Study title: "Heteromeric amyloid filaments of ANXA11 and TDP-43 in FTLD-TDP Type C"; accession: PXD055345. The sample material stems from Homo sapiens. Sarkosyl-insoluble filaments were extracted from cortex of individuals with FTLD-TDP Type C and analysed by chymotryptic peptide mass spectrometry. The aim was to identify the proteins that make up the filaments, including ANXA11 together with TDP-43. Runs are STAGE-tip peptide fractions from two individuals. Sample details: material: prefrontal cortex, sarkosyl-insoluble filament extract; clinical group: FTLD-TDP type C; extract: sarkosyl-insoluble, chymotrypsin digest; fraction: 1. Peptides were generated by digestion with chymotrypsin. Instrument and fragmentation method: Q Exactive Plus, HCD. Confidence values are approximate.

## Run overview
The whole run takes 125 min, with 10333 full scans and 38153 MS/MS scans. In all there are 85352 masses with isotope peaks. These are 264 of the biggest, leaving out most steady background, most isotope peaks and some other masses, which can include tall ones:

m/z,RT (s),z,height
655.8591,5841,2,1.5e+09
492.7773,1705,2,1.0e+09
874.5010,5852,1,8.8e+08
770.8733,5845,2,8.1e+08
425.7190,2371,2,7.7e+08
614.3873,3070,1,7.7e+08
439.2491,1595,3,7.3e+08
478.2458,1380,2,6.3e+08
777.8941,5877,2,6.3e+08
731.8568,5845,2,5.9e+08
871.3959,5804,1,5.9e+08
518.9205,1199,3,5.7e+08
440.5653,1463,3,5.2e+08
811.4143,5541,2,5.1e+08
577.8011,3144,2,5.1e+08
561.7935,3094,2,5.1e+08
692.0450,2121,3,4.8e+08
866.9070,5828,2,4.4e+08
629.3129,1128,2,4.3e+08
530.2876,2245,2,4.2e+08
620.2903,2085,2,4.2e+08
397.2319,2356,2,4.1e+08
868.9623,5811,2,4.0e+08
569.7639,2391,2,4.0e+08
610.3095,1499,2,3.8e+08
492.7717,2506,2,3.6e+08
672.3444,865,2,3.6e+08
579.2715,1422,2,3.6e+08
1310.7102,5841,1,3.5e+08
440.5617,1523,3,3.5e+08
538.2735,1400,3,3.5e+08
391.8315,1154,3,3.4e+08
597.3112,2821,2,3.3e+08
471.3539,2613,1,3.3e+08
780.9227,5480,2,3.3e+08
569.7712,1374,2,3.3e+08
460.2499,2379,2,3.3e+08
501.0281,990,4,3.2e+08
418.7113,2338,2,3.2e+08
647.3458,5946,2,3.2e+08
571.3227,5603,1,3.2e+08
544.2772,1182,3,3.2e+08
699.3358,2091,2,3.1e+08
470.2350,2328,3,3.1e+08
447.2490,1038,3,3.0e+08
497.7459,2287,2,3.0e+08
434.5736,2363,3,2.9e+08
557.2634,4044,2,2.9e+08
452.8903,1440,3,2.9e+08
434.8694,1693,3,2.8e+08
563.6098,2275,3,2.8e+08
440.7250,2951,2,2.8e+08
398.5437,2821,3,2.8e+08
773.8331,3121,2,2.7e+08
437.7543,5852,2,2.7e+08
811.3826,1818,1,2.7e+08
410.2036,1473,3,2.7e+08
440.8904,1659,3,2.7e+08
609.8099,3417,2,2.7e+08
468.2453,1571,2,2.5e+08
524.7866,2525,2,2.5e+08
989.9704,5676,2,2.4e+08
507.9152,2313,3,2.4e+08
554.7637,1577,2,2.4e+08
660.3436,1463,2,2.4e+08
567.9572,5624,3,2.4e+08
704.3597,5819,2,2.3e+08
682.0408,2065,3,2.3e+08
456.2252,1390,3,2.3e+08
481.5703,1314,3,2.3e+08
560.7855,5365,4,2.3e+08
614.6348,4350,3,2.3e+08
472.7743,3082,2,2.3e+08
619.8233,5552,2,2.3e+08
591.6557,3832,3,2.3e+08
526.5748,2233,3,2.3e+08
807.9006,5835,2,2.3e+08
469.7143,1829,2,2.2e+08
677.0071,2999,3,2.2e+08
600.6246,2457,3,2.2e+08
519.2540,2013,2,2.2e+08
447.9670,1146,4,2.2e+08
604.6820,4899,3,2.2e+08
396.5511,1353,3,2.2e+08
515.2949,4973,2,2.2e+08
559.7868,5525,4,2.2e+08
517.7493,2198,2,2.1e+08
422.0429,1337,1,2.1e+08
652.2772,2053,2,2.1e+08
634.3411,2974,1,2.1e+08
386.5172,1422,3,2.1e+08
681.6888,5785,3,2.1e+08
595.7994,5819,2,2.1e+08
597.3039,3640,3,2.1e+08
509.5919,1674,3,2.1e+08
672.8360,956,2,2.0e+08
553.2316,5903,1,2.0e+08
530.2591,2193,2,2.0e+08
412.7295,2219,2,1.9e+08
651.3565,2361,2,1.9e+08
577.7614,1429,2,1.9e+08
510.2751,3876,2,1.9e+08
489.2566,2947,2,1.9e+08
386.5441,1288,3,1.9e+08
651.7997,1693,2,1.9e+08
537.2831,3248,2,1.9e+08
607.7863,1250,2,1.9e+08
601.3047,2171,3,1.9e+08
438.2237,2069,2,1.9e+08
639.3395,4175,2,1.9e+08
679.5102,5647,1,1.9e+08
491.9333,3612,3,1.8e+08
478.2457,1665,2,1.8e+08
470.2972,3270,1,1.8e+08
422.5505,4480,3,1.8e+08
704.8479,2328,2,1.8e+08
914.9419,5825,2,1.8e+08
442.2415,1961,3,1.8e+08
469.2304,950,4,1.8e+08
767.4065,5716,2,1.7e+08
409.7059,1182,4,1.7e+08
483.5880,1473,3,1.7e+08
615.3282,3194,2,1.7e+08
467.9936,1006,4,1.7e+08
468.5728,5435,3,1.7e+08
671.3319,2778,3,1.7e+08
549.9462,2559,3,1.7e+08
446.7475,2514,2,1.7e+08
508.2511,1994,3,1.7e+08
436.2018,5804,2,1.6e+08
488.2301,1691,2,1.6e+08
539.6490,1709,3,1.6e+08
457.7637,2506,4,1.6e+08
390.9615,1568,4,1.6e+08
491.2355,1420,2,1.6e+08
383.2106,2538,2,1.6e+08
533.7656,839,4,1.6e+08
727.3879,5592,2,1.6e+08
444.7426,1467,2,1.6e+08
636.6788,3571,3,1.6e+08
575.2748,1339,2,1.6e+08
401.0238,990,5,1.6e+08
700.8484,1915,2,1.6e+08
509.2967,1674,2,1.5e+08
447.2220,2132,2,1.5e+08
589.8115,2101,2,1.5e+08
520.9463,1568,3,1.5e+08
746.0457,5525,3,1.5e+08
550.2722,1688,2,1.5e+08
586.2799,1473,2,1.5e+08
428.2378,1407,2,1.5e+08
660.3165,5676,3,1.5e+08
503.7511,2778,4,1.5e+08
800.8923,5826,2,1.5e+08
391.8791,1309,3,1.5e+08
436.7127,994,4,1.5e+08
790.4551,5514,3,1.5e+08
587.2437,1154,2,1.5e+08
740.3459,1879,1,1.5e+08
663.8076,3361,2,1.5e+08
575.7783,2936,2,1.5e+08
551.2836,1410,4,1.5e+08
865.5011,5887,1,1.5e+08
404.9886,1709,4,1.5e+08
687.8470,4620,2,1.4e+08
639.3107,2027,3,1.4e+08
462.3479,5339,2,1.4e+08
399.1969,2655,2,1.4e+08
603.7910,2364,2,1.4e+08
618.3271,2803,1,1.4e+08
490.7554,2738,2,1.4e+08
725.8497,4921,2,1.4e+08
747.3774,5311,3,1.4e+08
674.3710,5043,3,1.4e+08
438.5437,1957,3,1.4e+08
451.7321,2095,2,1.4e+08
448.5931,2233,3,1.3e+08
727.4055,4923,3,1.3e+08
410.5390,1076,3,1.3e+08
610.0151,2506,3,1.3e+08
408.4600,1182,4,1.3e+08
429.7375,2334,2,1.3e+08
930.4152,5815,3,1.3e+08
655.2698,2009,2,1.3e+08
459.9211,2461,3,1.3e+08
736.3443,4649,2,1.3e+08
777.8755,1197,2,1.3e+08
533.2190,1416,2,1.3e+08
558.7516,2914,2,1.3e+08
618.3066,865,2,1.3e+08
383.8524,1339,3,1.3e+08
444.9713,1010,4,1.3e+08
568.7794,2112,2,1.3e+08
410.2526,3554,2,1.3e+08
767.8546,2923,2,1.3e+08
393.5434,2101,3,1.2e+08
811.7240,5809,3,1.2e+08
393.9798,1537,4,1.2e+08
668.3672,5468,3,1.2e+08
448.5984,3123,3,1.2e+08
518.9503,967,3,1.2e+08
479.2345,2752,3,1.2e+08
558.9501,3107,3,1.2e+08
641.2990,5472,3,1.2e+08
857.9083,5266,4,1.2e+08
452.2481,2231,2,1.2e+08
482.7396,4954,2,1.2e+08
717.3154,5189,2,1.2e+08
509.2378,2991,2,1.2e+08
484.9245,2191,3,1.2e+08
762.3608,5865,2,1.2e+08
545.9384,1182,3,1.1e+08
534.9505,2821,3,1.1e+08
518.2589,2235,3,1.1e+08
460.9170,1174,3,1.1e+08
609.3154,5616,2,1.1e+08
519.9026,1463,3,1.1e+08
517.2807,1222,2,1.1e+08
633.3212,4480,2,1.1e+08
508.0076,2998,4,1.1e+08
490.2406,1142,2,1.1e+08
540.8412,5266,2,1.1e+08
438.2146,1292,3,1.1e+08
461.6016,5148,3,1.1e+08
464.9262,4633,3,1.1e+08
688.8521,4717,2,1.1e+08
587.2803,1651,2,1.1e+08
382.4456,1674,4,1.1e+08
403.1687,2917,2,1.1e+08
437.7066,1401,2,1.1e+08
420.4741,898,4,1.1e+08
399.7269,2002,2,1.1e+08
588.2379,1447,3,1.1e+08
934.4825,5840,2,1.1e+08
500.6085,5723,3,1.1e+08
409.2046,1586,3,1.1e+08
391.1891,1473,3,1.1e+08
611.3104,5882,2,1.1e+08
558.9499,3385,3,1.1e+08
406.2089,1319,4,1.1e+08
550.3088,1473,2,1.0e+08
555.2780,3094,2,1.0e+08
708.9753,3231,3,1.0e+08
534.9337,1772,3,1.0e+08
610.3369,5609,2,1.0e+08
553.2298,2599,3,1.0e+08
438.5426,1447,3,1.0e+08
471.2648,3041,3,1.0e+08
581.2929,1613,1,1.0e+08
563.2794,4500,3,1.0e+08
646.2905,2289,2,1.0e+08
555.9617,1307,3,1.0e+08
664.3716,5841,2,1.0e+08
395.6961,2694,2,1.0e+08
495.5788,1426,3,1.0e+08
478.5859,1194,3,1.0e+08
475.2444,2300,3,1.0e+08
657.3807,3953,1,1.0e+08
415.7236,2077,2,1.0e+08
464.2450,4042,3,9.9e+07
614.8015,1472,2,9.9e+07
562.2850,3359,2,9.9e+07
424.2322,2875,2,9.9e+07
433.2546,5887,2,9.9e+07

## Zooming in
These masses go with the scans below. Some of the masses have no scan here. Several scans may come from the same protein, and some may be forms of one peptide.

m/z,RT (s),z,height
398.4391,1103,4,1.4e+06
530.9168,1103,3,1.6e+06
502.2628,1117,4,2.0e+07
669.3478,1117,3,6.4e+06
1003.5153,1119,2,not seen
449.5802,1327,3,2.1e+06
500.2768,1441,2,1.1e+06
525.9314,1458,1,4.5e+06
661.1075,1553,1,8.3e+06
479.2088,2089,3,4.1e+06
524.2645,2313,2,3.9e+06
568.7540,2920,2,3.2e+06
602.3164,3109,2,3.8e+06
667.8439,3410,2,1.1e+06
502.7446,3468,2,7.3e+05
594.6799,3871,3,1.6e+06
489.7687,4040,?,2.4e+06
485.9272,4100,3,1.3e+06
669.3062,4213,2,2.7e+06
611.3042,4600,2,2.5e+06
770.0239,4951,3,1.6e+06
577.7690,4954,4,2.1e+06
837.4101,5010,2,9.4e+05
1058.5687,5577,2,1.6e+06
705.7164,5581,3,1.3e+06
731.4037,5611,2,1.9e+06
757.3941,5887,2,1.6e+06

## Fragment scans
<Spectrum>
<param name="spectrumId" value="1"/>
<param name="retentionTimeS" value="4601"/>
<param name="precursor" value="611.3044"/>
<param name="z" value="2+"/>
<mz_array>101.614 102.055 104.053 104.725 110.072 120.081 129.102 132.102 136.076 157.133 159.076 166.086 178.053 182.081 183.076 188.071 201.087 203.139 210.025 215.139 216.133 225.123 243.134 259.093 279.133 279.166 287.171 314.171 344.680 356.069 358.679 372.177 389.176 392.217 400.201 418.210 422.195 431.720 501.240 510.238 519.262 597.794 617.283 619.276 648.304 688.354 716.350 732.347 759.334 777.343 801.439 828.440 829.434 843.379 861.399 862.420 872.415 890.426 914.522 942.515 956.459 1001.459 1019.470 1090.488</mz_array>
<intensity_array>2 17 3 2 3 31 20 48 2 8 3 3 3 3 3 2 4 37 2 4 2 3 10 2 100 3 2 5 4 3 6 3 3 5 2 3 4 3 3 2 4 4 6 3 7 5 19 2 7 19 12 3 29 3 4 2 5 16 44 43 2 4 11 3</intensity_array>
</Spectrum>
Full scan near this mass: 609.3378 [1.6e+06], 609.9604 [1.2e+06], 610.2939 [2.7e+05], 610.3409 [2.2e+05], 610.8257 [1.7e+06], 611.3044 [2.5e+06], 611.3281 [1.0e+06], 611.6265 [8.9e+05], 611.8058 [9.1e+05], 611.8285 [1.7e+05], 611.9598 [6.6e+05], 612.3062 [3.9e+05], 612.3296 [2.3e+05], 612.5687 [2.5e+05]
Suggested sequence: ASKMTEELEAL (0.99)
Source protein: Serine/threonine-protein kinase MRCK beta (CDC42BPB, Q9Y5S2) (or a close relative)
Fragment ions: 102.055 immonium E, 104.053 immonium M, 132.102 y1, 159.076 b2, 203.139 y2, 287.171 b3, 314.171 y3-H2O, 372.177 internal EEL, 389.176 b7(2+), 400.201 b4-H2O, 418.210 b4, 510.238 b9(2+), 519.262 b5, 648.304 b6, 759.334 b7-H2O, 777.343 b7, 872.415 b8-H2O, 890.426 b8, 1001.459 b9-H2O, 1019.470 b9

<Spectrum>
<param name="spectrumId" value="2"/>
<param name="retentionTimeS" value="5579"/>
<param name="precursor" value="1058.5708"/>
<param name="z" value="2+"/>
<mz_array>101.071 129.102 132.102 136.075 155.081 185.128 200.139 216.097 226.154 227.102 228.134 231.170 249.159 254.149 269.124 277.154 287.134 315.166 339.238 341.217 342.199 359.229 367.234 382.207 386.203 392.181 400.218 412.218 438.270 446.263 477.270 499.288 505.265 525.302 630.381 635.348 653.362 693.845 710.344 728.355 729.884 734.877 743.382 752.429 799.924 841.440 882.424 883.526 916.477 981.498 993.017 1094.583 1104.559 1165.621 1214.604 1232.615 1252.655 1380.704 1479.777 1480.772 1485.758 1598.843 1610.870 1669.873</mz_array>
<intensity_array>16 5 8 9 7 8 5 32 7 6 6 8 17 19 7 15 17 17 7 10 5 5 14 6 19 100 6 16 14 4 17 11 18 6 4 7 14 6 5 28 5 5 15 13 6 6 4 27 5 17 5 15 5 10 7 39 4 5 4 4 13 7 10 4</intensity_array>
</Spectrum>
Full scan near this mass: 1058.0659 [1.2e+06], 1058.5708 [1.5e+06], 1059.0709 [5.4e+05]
Suggested sequence: LYDLPEGKSTQPGVIASQVL at M+1 (0.99)
Source protein: Serine/threonine-protein kinase MRCK beta (CDC42BPB, Q9Y5S2)
Fragment ions: 101.071 immonium Q, 132.102 y1, 136.075 immonium Y, 155.081 internal PG, 185.128 internal IA, 200.139 internal QV-CO, 216.097 internal SQ, 227.102 internal PE, 228.134 internal QV, 231.170 y2, 249.159 a2, 254.149 internal PGV, 269.124 internal ASQ-H2O, 277.154 b2, 287.134 internal ASQ, 315.166 internal EGK, 341.217 y3-H2O, 342.199 y3-NH3, 359.229 y3, 367.234 internal PGVI, 382.207 internal QPGV, 386.203 internal ASQV, 392.181 b3, 400.218 internal IASQ, 412.218 internal PEGK, 438.270 internal PGVIA, 446.263 y4, 477.270 a4, 499.288 y5-H2O, 505.265 b4, 525.302 internal PGVIAS, 630.381 y6, 693.845 b13(2+), 743.382 b14(2+), 799.924 b15(2+), 883.526 y9, 916.477 b8, 993.017 y19-NH3(2+), 1104.559 b10, 1214.604 b11-H2O, 1232.615 b11, 1485.758 b14, 1598.843 b15, 1610.870 y16, 1669.873 b16

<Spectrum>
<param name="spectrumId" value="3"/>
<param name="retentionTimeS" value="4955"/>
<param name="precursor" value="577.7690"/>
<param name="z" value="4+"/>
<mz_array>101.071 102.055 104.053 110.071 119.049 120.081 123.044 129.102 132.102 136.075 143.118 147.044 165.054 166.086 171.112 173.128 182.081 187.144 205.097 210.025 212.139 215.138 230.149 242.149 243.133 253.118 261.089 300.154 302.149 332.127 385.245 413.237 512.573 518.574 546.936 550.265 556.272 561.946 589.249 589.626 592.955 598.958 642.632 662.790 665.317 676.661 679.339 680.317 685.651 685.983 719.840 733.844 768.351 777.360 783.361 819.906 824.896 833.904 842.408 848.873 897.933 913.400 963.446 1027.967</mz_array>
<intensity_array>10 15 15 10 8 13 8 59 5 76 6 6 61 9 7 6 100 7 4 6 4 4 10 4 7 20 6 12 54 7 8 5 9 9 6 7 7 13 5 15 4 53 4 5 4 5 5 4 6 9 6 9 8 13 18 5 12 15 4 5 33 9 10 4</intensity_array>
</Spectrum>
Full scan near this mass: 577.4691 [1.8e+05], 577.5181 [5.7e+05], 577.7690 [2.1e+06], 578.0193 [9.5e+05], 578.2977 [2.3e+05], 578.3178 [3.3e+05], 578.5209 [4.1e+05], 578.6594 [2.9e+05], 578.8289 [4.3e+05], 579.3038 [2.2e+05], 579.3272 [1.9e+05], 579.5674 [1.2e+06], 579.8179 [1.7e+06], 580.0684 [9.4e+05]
Suggested sequence: TKDEDVQRDLEHSLQMEAY at M+1 (0.99)
Source protein: Serine/threonine-protein kinase MRCK beta (CDC42BPB, Q9Y5S2)
Fragment ions: 101.071 immonium Q, 102.055 immonium E, 104.053 immonium M, 110.071 immonium H, 136.075 immonium Y, 182.081 y1, 212.139 b2-H2O, 215.138 internal LE-CO, 230.149 b2, 242.149 internal LQ, 243.133 internal LE, 253.118 y2, 261.089 internal ME, 332.127 internal MEA, 518.574 b13(3+), 556.272 b14(3+), 589.249 b5, 598.958 b15(3+), 642.632 b16(3+), 665.317 b11(2+), 685.651 b17(3+), 685.983 b17(3+) iso1, 733.844 b12(2+), 768.351 b13-H2O(2+), 777.360 b13(2+), 824.896 b14-H2O(2+), 833.904 b14(2+), 897.933 b15(2+), 963.446 b16(2+), 1027.967 b17(2+)

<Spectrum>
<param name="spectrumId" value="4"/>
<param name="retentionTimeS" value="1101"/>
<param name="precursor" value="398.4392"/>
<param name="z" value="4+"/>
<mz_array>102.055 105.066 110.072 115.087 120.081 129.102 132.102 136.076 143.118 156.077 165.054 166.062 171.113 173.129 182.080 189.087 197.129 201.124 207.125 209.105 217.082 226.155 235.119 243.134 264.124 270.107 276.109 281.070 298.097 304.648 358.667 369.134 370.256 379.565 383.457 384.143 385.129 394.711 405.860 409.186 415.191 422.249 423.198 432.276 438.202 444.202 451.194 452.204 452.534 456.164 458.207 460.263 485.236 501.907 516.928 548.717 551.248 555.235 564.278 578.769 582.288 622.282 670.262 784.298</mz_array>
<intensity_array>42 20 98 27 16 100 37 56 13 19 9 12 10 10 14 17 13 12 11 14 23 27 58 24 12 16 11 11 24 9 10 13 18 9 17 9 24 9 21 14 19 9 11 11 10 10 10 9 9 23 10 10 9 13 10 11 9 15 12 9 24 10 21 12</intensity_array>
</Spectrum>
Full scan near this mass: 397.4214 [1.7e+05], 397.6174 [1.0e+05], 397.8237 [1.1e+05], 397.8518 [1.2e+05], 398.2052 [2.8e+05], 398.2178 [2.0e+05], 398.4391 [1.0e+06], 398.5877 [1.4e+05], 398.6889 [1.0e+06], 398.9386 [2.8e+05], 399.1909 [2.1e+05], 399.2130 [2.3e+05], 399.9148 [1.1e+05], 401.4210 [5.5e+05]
Suggested sequence: SC(+57.02)HAVDNPKPHSEL (0.99)
Source protein: von Willebrand factor A domain-containing protein 8 (VWA8, A3KMH1)
Fragment ions: 102.055 immonium E, 110.072 immonium H, 132.102 y1, 243.134 y2-H2O, 369.134 internal C(+57.02)HA, 384.143 b7-NH3(2+), 385.129 b3, 415.191 b11(3+), 423.198 internal HAVD, 444.202 b12(3+), 451.194 internal PHSE, 456.164 b4, 485.236 y4, 501.907 y13(3+), 555.235 b5, 564.278 y5-H2O, 582.288 y5, 622.282 b11(2+), 670.262 b6, 784.298 b7

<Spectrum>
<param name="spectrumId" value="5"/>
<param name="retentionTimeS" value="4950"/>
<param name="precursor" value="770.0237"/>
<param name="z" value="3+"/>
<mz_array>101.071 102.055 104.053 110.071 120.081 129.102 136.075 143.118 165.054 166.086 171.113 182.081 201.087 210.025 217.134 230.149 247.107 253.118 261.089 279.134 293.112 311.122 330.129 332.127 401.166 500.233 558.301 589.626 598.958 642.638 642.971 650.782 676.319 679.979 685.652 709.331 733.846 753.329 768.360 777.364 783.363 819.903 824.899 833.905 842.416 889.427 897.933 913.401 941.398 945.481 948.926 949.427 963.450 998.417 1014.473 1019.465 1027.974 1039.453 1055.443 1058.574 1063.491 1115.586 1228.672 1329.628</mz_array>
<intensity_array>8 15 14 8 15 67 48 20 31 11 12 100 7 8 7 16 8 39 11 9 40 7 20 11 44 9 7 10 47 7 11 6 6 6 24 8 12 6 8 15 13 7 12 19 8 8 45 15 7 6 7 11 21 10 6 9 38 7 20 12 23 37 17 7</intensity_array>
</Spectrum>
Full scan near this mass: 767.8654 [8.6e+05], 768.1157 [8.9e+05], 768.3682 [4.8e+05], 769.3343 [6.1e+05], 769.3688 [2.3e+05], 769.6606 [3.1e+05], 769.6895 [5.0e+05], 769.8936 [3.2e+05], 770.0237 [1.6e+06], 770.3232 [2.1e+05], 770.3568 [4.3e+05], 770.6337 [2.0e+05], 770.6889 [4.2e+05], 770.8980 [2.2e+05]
Suggested sequence: TKDEDVQRDLEHSLQMEAY at M+1 (0.99)
Source protein: Serine/threonine-protein kinase MRCK beta (CDC42BPB, Q9Y5S2)
Fragment ions: 101.071 immonium Q, 102.055 immonium E, 104.053 immonium M, 110.071 immonium H, 136.075 immonium Y, 182.081 y1, 230.149 b2, 253.118 y2, 332.127 internal MEA, 733.846 b12(2+), 768.360 b13-H2O(2+), 777.364 b13(2+), 824.899 b14-H2O(2+), 833.905 b14(2+), 889.427 b15-NH3(2+), 897.933 b15(2+), 963.450 b16(2+), 1019.465 b17-NH3(2+), 1027.974 b17(2+), 1039.453 y17(2+), 1063.491 b18(2+), 1329.628 b11

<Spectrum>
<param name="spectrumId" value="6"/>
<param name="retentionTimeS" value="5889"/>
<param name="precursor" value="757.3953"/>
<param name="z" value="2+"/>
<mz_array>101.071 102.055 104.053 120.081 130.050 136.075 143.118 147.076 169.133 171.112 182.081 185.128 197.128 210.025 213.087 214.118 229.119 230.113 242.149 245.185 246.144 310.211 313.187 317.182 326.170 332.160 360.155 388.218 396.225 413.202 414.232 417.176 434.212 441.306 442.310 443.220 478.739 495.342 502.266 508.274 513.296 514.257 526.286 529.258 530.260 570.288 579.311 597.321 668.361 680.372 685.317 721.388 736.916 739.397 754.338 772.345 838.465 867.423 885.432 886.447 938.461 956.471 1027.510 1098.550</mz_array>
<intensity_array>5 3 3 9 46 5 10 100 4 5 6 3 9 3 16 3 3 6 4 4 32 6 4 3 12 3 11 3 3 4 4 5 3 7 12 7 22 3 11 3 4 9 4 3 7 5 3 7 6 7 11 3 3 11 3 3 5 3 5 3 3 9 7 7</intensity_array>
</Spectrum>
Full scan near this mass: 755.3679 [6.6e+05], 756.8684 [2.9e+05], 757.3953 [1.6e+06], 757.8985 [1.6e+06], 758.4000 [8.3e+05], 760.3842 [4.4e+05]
Suggested sequence: GLPDFPLDSLAAAVQ (0.85)
Source protein: von Willebrand factor A domain-containing protein 8 (VWA8, A3KMH1)
Fragment ions: 101.071 immonium Q, 120.081 immonium F, 130.050 y1-NH3, 143.118 a2, 147.076 y1, 171.112 b2, 185.128 internal LA, 213.087 internal PD, 214.118 internal AAA, 229.119 y2-NH3, 242.149 internal AAV, 246.144 y2, 313.187 internal AAAV, 317.182 y3, 326.170 internal LPD, 360.155 internal PDF, 388.218 y4, 413.202 internal PLDS, 502.266 a5, 526.286 internal PLDSL, 530.260 b5, 570.288 internal PDFPL, 597.321 internal PLDSLA, 685.317 internal PDFPLD

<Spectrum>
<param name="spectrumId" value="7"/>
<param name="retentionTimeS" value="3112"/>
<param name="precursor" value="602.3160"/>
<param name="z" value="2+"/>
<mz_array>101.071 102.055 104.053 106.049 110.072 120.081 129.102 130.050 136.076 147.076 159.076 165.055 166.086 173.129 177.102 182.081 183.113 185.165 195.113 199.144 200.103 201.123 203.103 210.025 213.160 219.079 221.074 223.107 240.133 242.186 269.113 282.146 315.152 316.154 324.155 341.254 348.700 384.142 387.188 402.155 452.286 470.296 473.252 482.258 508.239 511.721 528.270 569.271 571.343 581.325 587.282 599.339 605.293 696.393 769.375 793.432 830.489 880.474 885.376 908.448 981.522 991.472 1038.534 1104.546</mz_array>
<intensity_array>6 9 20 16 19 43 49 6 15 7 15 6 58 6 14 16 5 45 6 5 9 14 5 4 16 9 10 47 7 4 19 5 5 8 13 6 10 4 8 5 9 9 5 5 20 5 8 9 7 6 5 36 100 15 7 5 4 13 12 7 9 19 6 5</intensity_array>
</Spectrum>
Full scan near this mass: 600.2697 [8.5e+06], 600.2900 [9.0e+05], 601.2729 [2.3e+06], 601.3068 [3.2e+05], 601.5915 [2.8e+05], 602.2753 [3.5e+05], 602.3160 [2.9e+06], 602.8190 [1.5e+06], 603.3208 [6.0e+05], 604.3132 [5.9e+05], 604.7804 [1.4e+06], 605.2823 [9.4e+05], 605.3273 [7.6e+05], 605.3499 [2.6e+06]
Suggested sequence: VLKEEPPSTGF (0.99)
Source protein: von Willebrand factor A domain-containing protein 8 (VWA8, A3KMH1)
Fragment ions: 102.055 immonium E, 120.081 immonium F, 159.076 internal TG, 166.086 y1, 185.165 a2, 195.113 internal PP, 213.160 b2, 223.107 y2, 242.186 internal LK, 282.146 internal PPS, 324.155 y3, 341.254 b3, 348.700 b6(2+), 387.188 internal KEE, 452.286 b4-H2O, 470.296 b4, 482.258 b9-H2O(2+), 508.239 y5, 571.343 a5, 581.325 b5-H2O, 587.282 y6-H2O, 599.339 b5, 605.293 y6, 696.393 b6, 880.474 b8, 981.522 b9, 991.472 y9, 1104.546 y10

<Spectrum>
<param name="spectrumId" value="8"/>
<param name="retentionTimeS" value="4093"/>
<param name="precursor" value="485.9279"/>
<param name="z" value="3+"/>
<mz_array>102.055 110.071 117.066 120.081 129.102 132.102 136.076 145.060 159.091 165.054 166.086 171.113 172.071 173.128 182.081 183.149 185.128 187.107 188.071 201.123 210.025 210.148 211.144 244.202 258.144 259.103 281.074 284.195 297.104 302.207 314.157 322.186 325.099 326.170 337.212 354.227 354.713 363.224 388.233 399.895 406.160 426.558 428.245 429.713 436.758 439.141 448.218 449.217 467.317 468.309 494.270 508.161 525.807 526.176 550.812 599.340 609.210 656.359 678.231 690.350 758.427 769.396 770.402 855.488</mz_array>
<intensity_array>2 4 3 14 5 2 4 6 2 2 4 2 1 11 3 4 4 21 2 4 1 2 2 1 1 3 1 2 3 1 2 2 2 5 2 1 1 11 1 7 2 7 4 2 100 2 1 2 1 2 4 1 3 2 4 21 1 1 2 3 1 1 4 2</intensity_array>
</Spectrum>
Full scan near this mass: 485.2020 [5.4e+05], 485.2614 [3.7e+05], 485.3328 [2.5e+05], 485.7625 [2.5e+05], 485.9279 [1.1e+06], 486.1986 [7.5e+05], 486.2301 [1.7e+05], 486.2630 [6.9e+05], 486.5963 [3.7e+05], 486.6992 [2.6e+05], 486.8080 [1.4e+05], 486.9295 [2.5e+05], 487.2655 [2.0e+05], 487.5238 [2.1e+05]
Suggested sequence: SGNPLDPPLRSRF (0.99)
Source protein: von Willebrand factor A domain-containing protein 8 (VWA8, A3KMH1)
Fragment ions: 117.066 a2, 120.081 immonium F, 145.060 b2, 166.086 y1, 172.071 internal GN, 183.149 internal PL-CO, 211.144 internal PL, 259.103 b3, 322.186 y2, 326.170 internal PLD, 388.233 y6(2+), 399.895 y10(3+), 428.245 y7-NH3(2+), 436.758 y7(2+), 494.270 y8(2+), 550.812 y9(2+), 599.340 y10(2+), 656.359 y11(2+), 758.427 y6-NH3, 855.488 y7-NH3

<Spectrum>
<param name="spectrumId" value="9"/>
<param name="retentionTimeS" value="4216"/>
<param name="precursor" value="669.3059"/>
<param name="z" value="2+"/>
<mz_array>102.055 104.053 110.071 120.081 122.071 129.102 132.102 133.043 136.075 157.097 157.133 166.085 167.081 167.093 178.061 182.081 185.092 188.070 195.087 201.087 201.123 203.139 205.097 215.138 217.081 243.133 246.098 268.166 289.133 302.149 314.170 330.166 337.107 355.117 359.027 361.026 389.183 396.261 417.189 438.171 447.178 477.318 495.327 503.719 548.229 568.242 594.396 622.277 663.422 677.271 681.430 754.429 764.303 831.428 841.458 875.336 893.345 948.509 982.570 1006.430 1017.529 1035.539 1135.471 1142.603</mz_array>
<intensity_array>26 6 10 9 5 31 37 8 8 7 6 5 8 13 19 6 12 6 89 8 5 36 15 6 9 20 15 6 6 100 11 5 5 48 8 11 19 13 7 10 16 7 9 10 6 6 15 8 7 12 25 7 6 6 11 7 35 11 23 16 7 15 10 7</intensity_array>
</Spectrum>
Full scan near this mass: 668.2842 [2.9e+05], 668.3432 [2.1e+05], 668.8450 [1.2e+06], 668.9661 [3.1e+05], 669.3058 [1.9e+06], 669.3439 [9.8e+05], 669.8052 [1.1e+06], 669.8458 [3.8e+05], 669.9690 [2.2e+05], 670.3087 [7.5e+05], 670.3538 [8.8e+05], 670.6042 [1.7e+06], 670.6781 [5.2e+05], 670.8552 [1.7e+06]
Suggested sequence: C(+57.02)KQMESELEAL (0.99)
Source protein: Serine/threonine-protein kinase MRCK beta (CDC42BPB, Q9Y5S2)
Fragment ions: 102.055 immonium E, 104.053 immonium M, 132.102 y1, 133.043 a1, 203.139 y2, 289.133 b2, 314.170 y3-H2O, 330.166 internal SEL, 417.189 b3, 438.171 b7-H2O(2+), 447.178 b7(2+), 503.719 b8(2+), 548.229 b4, 568.242 b9(2+), 677.271 b5, 764.303 b6, 875.336 b7-H2O, 893.345 b7, 1006.430 b8, 1135.471 b9

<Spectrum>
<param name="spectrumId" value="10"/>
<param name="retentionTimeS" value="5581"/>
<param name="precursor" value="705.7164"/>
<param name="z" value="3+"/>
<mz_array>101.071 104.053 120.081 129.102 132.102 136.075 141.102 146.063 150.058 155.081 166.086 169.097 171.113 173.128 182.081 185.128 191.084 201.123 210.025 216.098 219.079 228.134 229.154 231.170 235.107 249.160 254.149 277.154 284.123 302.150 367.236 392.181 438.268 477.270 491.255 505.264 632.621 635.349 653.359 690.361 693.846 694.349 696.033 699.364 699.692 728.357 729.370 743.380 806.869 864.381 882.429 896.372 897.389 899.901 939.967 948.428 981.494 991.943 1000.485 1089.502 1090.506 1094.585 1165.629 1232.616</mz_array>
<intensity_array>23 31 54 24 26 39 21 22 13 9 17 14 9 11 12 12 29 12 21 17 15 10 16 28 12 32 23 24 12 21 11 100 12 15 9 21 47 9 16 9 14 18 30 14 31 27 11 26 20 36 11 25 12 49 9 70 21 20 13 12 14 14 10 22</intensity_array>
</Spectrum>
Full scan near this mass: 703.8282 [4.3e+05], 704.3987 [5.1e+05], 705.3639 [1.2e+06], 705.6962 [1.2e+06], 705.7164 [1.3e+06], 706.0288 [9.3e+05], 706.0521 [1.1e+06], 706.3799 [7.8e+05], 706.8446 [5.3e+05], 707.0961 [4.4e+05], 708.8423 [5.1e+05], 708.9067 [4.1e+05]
Suggested sequence: LYDLPEGKSTQPGVIASQVL (0.90)
Source protein: Serine/threonine-protein kinase MRCK beta (CDC42BPB, Q9Y5S2)
Fragment ions: 101.071 immonium Q, 132.102 y1, 136.075 immonium Y, 231.170 y2, 249.160 a2, 254.149 internal PGV, 277.154 b2, 284.123 internal PEG, 367.236 internal PGVI, 392.181 b3, 438.268 internal PGVIA, 477.270 a4, 505.264 b4, 693.846 b13(2+), 694.349 b13(2+) iso1, 743.380 b14(2+), 1232.616 b11

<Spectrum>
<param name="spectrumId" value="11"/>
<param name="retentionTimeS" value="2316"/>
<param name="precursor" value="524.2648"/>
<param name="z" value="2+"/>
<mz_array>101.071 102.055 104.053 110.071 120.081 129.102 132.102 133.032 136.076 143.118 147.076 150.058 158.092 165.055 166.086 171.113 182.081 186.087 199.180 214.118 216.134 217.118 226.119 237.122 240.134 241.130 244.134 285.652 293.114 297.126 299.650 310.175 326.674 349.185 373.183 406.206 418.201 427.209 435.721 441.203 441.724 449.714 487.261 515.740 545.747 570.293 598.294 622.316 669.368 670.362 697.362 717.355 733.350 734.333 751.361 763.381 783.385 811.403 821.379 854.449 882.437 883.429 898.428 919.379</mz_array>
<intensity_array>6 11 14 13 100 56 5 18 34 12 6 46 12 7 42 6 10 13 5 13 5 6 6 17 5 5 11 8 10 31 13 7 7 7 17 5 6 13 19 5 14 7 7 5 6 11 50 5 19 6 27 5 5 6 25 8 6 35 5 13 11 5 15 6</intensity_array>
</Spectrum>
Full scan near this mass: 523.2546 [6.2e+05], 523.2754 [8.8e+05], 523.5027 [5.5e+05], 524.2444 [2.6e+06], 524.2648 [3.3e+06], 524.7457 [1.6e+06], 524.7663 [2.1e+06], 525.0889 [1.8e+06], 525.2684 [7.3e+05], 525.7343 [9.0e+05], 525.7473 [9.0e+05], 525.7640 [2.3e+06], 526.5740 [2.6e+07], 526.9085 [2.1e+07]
Suggested sequence: TRDPQVNAF (0.99)
Source protein: von Willebrand factor A domain-containing protein 8 (VWA8, A3KMH1)
Fragment ions: 101.071 immonium Q, 120.081 immonium F, 166.086 y1, 237.122 y2, 241.130 b2-NH3, 299.650 b5(2+), 349.185 b6(2+), 373.183 b3, 406.206 b7(2+), 441.724 b8(2+), 598.294 b5, 669.368 a6, 697.362 b6, 811.403 b7, 854.449 a8, 882.437 b8

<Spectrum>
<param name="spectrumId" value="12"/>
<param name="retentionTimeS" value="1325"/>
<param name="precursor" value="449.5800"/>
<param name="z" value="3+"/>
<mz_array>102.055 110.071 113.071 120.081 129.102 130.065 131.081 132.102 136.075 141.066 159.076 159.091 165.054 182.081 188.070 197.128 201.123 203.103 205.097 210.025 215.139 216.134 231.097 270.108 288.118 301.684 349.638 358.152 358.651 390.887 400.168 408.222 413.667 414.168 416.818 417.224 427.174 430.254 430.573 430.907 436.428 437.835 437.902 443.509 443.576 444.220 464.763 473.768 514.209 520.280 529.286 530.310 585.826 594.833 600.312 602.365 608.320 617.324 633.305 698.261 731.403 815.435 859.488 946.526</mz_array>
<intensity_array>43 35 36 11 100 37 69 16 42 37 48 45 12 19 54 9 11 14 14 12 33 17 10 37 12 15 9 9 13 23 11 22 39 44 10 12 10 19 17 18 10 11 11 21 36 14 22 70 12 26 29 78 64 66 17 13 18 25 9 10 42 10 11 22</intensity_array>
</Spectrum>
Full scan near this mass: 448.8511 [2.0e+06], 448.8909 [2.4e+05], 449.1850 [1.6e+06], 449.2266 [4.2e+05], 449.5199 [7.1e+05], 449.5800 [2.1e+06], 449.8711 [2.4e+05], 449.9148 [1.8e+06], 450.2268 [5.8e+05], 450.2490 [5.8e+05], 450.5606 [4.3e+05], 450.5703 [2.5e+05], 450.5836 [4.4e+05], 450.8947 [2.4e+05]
Suggested sequence: GTELSKEDRAKL (0.99)
Source protein: V-type proton ATPase subunit d 1 (ATP6V0D1, P61421)
Fragment ions: 102.055 immonium E, 131.081 a2, 132.102 y1, 141.066 b2-H2O, 159.076 b2, 201.123 internal LS, 203.103 internal TE-CO, 216.134 internal SK, 231.097 internal TE, 270.108 b3-H2O, 288.118 b3, 301.684 y5(2+), 430.254 y7(2+), 430.573 y11(3+), 430.907 y11(3+) iso1, 443.576 precursor-H2O(3+), 464.763 y8-H2O(2+), 473.768 y8(2+), 530.310 y9(2+), 585.826 y10-H2O(2+), 594.833 y10(2+), 602.365 y5, 608.320 b11(2+), 731.403 y6, 859.488 y7, 946.526 y8

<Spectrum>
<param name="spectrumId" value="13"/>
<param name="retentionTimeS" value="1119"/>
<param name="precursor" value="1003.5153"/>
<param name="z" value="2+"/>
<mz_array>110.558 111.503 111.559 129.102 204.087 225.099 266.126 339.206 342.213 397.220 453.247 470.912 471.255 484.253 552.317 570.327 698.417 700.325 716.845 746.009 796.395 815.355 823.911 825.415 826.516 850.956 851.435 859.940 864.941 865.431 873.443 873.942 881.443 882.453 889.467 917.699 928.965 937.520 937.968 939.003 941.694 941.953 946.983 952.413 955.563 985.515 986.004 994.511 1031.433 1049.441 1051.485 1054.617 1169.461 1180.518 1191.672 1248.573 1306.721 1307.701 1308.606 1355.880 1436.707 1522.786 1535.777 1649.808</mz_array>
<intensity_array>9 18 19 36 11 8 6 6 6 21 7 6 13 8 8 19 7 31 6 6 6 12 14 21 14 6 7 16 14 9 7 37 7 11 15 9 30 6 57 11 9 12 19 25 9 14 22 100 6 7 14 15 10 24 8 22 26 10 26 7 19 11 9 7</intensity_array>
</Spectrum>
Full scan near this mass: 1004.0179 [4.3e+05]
Suggested sequence: EVKNVKKEVHDSESHQL (0.99)
Source protein: Serine/threonine-protein kinase MRCK beta (CDC42BPB, Q9Y5S2)
Fragment ions: 225.099 internal SH, 266.126 internal HQ, 339.206 b3-H2O, 342.213 internal VKN, 397.220 y3, 453.247 b4-H2O, 471.255 b4, 484.253 y4, 552.317 b5-H2O, 570.327 b5, 698.417 b6, 700.325 y6, 796.395 b14-H2O(2+), 815.355 y7, 825.415 y14(2+), 826.516 b7, 864.941 b15-H2O(2+), 865.431 b15-NH3(2+), 873.942 b15(2+), 889.467 y15(2+), 928.965 b16-H2O(2+), 937.968 b16(2+), 939.003 y16(2+), 952.413 y8, 955.563 b8, 994.511 precursor-H2O(2+), 1051.485 y9, 1054.617 b9, 1180.518 y10, 1191.672 b10, 1306.721 b11, 1308.606 y11, 1436.707 y12, 1522.786 b13, 1535.777 y13, 1649.808 y14

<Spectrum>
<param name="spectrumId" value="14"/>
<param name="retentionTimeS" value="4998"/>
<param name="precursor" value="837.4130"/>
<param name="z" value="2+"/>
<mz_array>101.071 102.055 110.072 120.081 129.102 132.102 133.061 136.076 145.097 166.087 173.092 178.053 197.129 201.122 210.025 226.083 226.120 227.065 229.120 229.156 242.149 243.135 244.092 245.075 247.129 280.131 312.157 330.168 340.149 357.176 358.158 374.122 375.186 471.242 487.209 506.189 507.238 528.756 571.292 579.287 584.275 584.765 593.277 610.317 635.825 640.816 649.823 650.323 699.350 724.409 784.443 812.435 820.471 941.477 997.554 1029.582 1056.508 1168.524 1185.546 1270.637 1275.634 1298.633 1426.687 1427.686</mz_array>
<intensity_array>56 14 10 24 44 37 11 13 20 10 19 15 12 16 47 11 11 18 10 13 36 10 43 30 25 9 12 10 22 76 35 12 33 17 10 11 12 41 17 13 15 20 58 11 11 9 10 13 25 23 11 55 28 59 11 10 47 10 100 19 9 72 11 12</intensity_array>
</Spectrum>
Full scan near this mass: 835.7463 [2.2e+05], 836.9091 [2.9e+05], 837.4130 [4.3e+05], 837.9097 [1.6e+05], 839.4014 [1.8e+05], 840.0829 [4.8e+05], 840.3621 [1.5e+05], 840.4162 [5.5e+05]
Suggested sequence: TAQNRQLEDELQDL at M+1 (0.99)
Source protein: Serine/threonine-protein kinase MRCK beta (CDC42BPB, Q9Y5S2)
Fragment ions: 101.071 immonium Q, 102.055 immonium E, 132.102 y1, 145.097 a2, 173.092 b2, 227.065 internal ED-H2O, 229.120 y2-H2O, 242.149 internal QL, 243.135 internal LE, 244.092 internal QD, 245.075 internal ED, 247.129 y2, 357.176 y3-H2O, 358.158 y3-NH3, 375.186 y3, 471.242 b8(2+), 528.756 b9(2+), 571.292 b5, 584.275 b10-H2O(2+), 584.765 b10-NH3(2+), 593.277 b10(2+), 640.816 b11-H2O(2+), 649.823 b11(2+), 650.323 b11(2+) iso1, 699.350 b6, 784.443 a7, 812.435 b7, 941.477 b8, 1056.508 b9, 1168.524 b10-NH3, 1185.546 b10, 1270.637 a11, 1298.633 b11, 1426.687 b12, 1427.686 b12 iso1

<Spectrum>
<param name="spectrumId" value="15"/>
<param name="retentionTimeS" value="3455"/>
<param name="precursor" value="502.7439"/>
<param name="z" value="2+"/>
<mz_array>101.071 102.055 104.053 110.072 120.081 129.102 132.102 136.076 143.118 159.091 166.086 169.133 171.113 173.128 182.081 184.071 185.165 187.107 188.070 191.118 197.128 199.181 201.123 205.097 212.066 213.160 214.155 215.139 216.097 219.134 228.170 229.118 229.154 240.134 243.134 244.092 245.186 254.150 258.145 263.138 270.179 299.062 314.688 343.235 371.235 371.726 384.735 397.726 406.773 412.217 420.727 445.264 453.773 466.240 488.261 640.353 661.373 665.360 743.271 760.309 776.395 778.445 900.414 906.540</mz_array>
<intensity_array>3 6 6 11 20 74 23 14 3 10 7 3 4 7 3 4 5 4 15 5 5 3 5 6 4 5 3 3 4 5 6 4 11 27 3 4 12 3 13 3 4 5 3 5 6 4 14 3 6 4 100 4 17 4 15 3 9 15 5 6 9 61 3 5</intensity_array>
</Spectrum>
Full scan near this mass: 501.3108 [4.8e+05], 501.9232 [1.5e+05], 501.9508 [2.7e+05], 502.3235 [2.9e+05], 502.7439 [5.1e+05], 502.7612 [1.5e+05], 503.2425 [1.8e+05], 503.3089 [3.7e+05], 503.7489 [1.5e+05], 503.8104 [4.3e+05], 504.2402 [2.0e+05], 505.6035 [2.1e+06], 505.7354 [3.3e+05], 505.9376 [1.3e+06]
Suggested sequence: NNDMREIL (0.65)
Source protein: von Willebrand factor A domain-containing protein 8 (VWA8, A3KMH1), if the peptide is right
Fragment ions: 102.055 immonium E, 104.053 immonium M, 132.102 y1, 212.066 b2-NH3, 245.186 y2, 661.373 y5, 743.271 b6-NH3, 760.309 b6, 776.395 y6

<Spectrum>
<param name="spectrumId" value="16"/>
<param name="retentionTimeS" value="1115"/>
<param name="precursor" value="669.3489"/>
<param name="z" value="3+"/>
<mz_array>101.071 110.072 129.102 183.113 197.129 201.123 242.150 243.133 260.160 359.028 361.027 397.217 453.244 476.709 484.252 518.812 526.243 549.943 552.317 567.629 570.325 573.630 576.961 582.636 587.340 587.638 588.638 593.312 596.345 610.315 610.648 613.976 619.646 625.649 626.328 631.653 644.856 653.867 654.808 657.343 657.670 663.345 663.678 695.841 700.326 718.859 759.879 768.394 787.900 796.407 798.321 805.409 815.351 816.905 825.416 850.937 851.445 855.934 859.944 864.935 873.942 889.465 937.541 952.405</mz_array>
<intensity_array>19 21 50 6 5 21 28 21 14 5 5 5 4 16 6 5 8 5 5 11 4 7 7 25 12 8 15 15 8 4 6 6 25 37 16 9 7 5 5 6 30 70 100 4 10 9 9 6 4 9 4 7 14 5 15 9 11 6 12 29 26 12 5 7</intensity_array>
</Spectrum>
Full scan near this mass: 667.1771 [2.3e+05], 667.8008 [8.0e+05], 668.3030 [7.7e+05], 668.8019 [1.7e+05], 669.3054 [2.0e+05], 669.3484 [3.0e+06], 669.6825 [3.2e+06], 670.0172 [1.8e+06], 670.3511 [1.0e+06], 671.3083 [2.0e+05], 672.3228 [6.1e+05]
The same neutral mass as scan 13, at another charge and at about the same time. Recurring here: scan 13's b15(2+), y3, y4, y6, y7, y8, y14(2+) and y15(2+).
Suggested sequence: EVKNVKKEVHDSESHQL (0.99)
Source protein: Serine/threonine-protein kinase MRCK beta (CDC42BPB, Q9Y5S2)
Fragment ions: 101.071 immonium Q, 110.072 immonium H, 201.123 a2, 242.150 y2-H2O, 243.133 y2-NH3, 260.160 y2, 397.217 y3, 453.244 b4-H2O, 476.709 y8(2+), 484.252 y4, 518.812 b9-H2O(2+), 526.243 y9(2+), 552.317 b5-H2O, 570.325 b5, 587.340 b10-H2O(2+), 593.312 y15(3+), 596.345 b10(2+), 644.856 b11-H2O(2+), 654.808 y11(2+), 663.345 precursor-H2O(3+), 663.678 precursor-NH3(3+), 700.326 y6, 718.859 y12(2+), 759.879 y13-NH3(2+), 768.394 y13(2+), 796.407 b14-H2O(2+), 798.321 y7-NH3, 805.409 b14(2+), 815.351 y7, 816.905 y14-NH3(2+), 825.416 y14(2+), 864.935 b15-H2O(2+), 873.942 b15(2+), 889.465 y15(2+), 937.541 b8-H2O, 952.405 y8

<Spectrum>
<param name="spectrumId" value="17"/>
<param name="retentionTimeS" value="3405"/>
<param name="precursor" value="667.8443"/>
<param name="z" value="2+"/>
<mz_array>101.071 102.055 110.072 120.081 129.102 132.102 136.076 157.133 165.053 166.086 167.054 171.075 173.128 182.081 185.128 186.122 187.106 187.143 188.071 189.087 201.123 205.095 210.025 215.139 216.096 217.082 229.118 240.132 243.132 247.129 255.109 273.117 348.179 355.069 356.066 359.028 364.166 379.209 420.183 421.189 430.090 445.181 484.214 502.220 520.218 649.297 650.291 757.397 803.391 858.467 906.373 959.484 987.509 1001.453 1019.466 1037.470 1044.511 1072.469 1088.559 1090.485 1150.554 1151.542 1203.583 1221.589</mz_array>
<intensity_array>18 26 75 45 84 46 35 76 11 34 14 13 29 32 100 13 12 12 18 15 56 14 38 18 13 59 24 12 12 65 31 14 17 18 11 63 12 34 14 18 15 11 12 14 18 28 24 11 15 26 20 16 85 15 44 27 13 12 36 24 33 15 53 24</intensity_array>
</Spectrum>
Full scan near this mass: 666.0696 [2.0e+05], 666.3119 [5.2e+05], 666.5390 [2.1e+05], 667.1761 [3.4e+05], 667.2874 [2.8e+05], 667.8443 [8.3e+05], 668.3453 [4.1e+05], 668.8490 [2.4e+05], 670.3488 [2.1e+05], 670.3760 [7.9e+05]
Suggested sequence: IALSRDTTETDL (0.99)
Source protein: von Willebrand factor A domain-containing protein 8 (VWA8, A3KMH1)
Fragment ions: 102.055 immonium E, 132.102 y1, 157.133 a2, 185.128 b2, 229.118 y2-H2O, 247.129 y2, 348.179 y3, 379.209 b7(2+), 858.467 b8, 987.509 b9, 1019.466 y9-H2O, 1037.470 y9, 1088.559 b10, 1150.554 y10, 1203.583 b11, 1221.589 y11

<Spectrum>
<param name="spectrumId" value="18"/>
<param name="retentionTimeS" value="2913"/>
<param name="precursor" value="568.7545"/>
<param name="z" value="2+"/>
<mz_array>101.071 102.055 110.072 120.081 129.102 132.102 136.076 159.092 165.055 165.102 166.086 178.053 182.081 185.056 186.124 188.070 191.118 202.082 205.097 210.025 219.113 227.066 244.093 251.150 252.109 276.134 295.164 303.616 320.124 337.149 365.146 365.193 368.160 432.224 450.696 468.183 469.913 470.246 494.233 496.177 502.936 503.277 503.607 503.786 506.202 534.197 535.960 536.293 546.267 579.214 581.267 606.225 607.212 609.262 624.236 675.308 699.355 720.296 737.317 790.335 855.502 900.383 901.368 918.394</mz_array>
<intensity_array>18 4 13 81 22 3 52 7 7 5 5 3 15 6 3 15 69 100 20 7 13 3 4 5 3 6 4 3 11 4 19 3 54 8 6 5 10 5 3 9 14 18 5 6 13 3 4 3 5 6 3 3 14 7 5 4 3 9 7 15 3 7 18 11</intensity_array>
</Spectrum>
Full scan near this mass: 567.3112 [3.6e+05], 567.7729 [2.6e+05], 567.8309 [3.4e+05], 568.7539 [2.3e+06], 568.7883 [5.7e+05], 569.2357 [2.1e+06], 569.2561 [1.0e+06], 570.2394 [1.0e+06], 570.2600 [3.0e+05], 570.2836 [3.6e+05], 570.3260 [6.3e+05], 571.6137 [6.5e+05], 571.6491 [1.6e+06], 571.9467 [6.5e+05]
Suggested sequence: AFQDENHLY (0.99)
Source protein: Serine/threonine-protein kinase MRCK beta (CDC42BPB, Q9Y5S2)
Fragment ions: 101.071 immonium Q, 102.055 immonium E, 110.072 immonium H, 120.081 immonium F, 136.076 immonium Y, 182.081 y1, 191.118 a2, 219.113 b2, 295.164 y2, 365.193 internal NHL, 432.224 y3, 450.696 y7-H2O(2+), 494.233 internal ENHL, 496.177 internal DENH, 546.267 y4, 675.308 y5, 790.335 y6, 900.383 y7-H2O, 901.368 y7-NH3, 918.394 y7

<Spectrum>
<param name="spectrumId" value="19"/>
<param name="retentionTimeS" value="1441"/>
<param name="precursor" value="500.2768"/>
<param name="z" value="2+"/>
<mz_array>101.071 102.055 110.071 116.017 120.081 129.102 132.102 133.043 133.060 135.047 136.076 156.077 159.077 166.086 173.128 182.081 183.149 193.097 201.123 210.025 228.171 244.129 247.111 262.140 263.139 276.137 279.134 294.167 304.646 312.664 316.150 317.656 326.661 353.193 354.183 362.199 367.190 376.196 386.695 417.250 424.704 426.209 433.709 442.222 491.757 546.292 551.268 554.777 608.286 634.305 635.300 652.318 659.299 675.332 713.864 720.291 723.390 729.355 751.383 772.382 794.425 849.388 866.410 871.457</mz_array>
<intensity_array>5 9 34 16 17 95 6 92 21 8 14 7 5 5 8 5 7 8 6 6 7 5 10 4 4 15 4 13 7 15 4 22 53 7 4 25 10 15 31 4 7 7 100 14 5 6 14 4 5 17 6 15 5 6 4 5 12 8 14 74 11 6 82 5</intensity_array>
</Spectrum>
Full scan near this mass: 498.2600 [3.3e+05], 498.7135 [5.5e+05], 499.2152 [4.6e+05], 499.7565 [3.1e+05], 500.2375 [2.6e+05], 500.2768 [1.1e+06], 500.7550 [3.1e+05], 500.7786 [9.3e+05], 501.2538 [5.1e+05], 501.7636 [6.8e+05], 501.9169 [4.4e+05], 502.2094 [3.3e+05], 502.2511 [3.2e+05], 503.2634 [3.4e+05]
Suggested sequence: KVPEEERL (0.90)
Source protein: Serine/threonine-protein kinase MRCK beta (CDC42BPB, Q9Y5S2)
Fragment ions: 102.055 immonium E, 132.102 y1, 228.171 b2, 386.695 y6(2+), 417.250 y3, 491.757 precursor-NH3(2+), 546.292 y4, 675.332 y5, 772.382 y6, 871.457 y7

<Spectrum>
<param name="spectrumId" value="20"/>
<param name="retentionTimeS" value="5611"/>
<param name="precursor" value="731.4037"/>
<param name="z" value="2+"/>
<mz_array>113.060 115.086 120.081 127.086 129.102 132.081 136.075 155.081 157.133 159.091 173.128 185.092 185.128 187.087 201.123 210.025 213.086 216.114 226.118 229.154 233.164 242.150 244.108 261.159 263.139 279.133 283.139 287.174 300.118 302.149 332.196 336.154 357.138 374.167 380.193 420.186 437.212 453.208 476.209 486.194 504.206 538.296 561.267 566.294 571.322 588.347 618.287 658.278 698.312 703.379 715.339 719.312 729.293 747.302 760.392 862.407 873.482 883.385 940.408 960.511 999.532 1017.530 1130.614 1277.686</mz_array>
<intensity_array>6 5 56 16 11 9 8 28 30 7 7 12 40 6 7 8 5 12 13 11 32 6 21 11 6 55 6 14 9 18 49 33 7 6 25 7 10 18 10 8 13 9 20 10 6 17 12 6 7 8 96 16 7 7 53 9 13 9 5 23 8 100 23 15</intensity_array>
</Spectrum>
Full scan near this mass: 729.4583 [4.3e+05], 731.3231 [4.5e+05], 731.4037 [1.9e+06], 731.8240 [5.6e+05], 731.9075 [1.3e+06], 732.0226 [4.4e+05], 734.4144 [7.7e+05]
Suggested sequence: AIFIGSLGDQATRL (0.99)
Source protein: von Willebrand factor A domain-containing protein 8 (VWA8, A3KMH1)
Fragment ions: 120.081 immonium F, 157.133 a2, 185.128 b2, 332.196 b3, 571.322 b6-H2O, 588.347 y5, 703.379 y6, 760.392 y7, 873.482 y8, 960.511 y9, 999.532 y10-H2O, 1017.530 y10, 1130.614 y11, 1277.686 y12

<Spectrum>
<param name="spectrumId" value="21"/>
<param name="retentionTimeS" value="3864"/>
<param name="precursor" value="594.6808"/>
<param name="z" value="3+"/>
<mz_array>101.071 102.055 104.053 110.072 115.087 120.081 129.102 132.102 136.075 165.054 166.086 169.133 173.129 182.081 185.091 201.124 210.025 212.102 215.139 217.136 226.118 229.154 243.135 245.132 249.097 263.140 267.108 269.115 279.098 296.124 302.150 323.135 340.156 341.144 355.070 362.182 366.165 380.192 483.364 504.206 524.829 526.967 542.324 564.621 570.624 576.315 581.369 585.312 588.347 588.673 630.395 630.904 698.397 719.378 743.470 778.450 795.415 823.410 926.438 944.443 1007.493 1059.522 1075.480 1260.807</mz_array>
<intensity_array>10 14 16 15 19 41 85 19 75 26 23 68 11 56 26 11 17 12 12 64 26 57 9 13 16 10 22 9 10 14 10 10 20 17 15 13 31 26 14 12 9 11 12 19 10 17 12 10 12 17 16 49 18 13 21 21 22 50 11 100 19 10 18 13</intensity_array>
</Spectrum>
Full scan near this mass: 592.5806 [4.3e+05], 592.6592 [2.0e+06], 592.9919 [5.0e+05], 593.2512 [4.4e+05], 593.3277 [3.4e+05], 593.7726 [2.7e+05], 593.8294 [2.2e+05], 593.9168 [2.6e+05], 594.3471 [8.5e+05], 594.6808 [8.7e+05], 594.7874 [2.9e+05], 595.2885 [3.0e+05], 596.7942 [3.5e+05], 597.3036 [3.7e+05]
Suggested sequence: KLKIPKNPELVPQNY at M+1 (0.90)
Source protein: von Willebrand factor A domain-containing protein 8 (VWA8, A3KMH1)
Fragment ions: 101.071 immonium Q, 102.055 immonium E, 136.075 immonium Y, 182.081 y1, 279.098 y2-NH3, 296.124 y2, 323.135 internal NPE-H2O, 341.144 internal NPE, 483.364 b4, 504.206 y4-NH3, 524.829 b9(2+), 581.369 b10(2+), 588.347 precursor-H2O(3+), 588.673 precursor-NH3(3+), 630.904 b11(2+), 743.470 b13(2+), 1260.807 b11

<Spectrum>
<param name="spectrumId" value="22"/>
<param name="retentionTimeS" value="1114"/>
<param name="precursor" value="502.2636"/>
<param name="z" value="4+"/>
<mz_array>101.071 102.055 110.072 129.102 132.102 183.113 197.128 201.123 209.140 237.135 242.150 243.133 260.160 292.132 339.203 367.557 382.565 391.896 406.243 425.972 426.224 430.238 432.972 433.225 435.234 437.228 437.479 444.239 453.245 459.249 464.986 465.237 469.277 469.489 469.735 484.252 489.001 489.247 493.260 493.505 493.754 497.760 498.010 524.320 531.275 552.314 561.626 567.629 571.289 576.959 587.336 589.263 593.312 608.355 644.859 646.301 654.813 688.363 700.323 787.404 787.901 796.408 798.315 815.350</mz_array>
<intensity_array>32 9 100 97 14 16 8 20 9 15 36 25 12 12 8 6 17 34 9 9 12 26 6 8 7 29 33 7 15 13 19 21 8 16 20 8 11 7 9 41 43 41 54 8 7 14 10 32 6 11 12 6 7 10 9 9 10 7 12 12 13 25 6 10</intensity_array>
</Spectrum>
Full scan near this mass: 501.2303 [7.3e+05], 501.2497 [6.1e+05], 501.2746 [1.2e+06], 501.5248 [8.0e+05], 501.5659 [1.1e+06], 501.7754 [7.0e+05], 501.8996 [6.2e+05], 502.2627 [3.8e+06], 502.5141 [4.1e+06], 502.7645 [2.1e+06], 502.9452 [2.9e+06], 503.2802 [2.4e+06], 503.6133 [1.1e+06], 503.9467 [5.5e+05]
The same neutral mass as scan 16, at another charge and at about the same time. The peaks in common include scan 16's y2, y4, y6, y7, y11(2+) and y15(3+).
Suggested sequence: EVKNVKKEVHDSESHQL (0.90)
Source protein: Serine/threonine-protein kinase MRCK beta (CDC42BPB, Q9Y5S2)
Fragment ions: 101.071 immonium Q, 102.055 a1, 110.072 immonium H, 132.102 y1, 201.123 a2, 242.150 y2-H2O, 243.133 y2-NH3, 260.160 y2, 339.203 b3-H2O, 453.245 b4-H2O, 469.277 b8-H2O(2+), 484.252 y4, 497.760 precursor-H2O(4+), 498.010 precursor-NH3(4+), 552.314 b5-H2O, 587.336 b10-H2O(2+), 593.312 y15(3+), 644.859 b11-H2O(2+), 646.301 y11-NH3(2+), 654.813 y11(2+), 700.323 y6, 796.408 b14-H2O(2+), 815.350 y7

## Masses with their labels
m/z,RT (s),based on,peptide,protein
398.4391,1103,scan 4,SC(+57.02)HAVDNPKPHSEL,VWA8
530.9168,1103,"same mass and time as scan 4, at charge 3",SC(+57.02)HAVDNPKPHSEL,VWA8
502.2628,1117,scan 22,EVKNVKKEVHDSESHQL,CDC42BPB
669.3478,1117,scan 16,EVKNVKKEVHDSESHQL,CDC42BPB
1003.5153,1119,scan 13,EVKNVKKEVHDSESHQL,CDC42BPB
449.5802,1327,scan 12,GTELSKEDRAKL,ATP6V0D1
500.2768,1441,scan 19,KVPEEERL,CDC42BPB
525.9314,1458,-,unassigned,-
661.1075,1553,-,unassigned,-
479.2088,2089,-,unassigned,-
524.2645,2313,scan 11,TRDPQVNAF,VWA8
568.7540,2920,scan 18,AFQDENHLY,CDC42BPB
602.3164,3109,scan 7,VLKEEPPSTGF,VWA8
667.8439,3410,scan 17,IALSRDTTETDL,VWA8
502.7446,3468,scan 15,NNDMREIL (uncertain),"VWA8, if the peptide is right"
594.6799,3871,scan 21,KLKIPKNPELVPQNY at M+1,VWA8
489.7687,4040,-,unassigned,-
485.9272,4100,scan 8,SGNPLDPPLRSRF,VWA8
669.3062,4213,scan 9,C(+57.02)KQMESELEAL,CDC42BPB
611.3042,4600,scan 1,ASKMTEELEAL,CDC42BPB (or a close relative)
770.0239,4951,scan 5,TKDEDVQRDLEHSLQMEAY at M+1,CDC42BPB
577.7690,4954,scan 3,TKDEDVQRDLEHSLQMEAY at M+1,CDC42BPB
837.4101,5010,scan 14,TAQNRQLEDELQDL at M+1,CDC42BPB
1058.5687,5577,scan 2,LYDLPEGKSTQPGVIASQVL at M+1,CDC42BPB
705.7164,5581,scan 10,LYDLPEGKSTQPGVIASQVL,CDC42BPB
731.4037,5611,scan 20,AIFIGSLGDQATRL,VWA8
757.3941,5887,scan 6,GLPDFPLDSLAAAVQ,VWA8

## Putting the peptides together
- Scans 1, 2, 3, 5, 9, 10, 13, 14, 16, 18, 19 and 22: 8 peptides of Serine/threonine-protein kinase MRCK beta (CDC42BPB, Q9Y5S2). These scans cover residues 142-150, 425-443, 654-664, 711-727, 791-804, 839-849, 1128-1147 and 1559-1566 of its 1711 residues. 1 of the peptides could also come from a close relative.
- Scans 4, 6, 7, 8, 11, 17, 20 and 21: 8 peptides of von Willebrand factor A domain-containing protein 8 (VWA8, A3KMH1). These scans cover residues 66-80, 134-145, 249-261, 309-323, 924-937, 1311-1321 and 1849-1871 of its 1905 residues. Scan 15 may belong here too.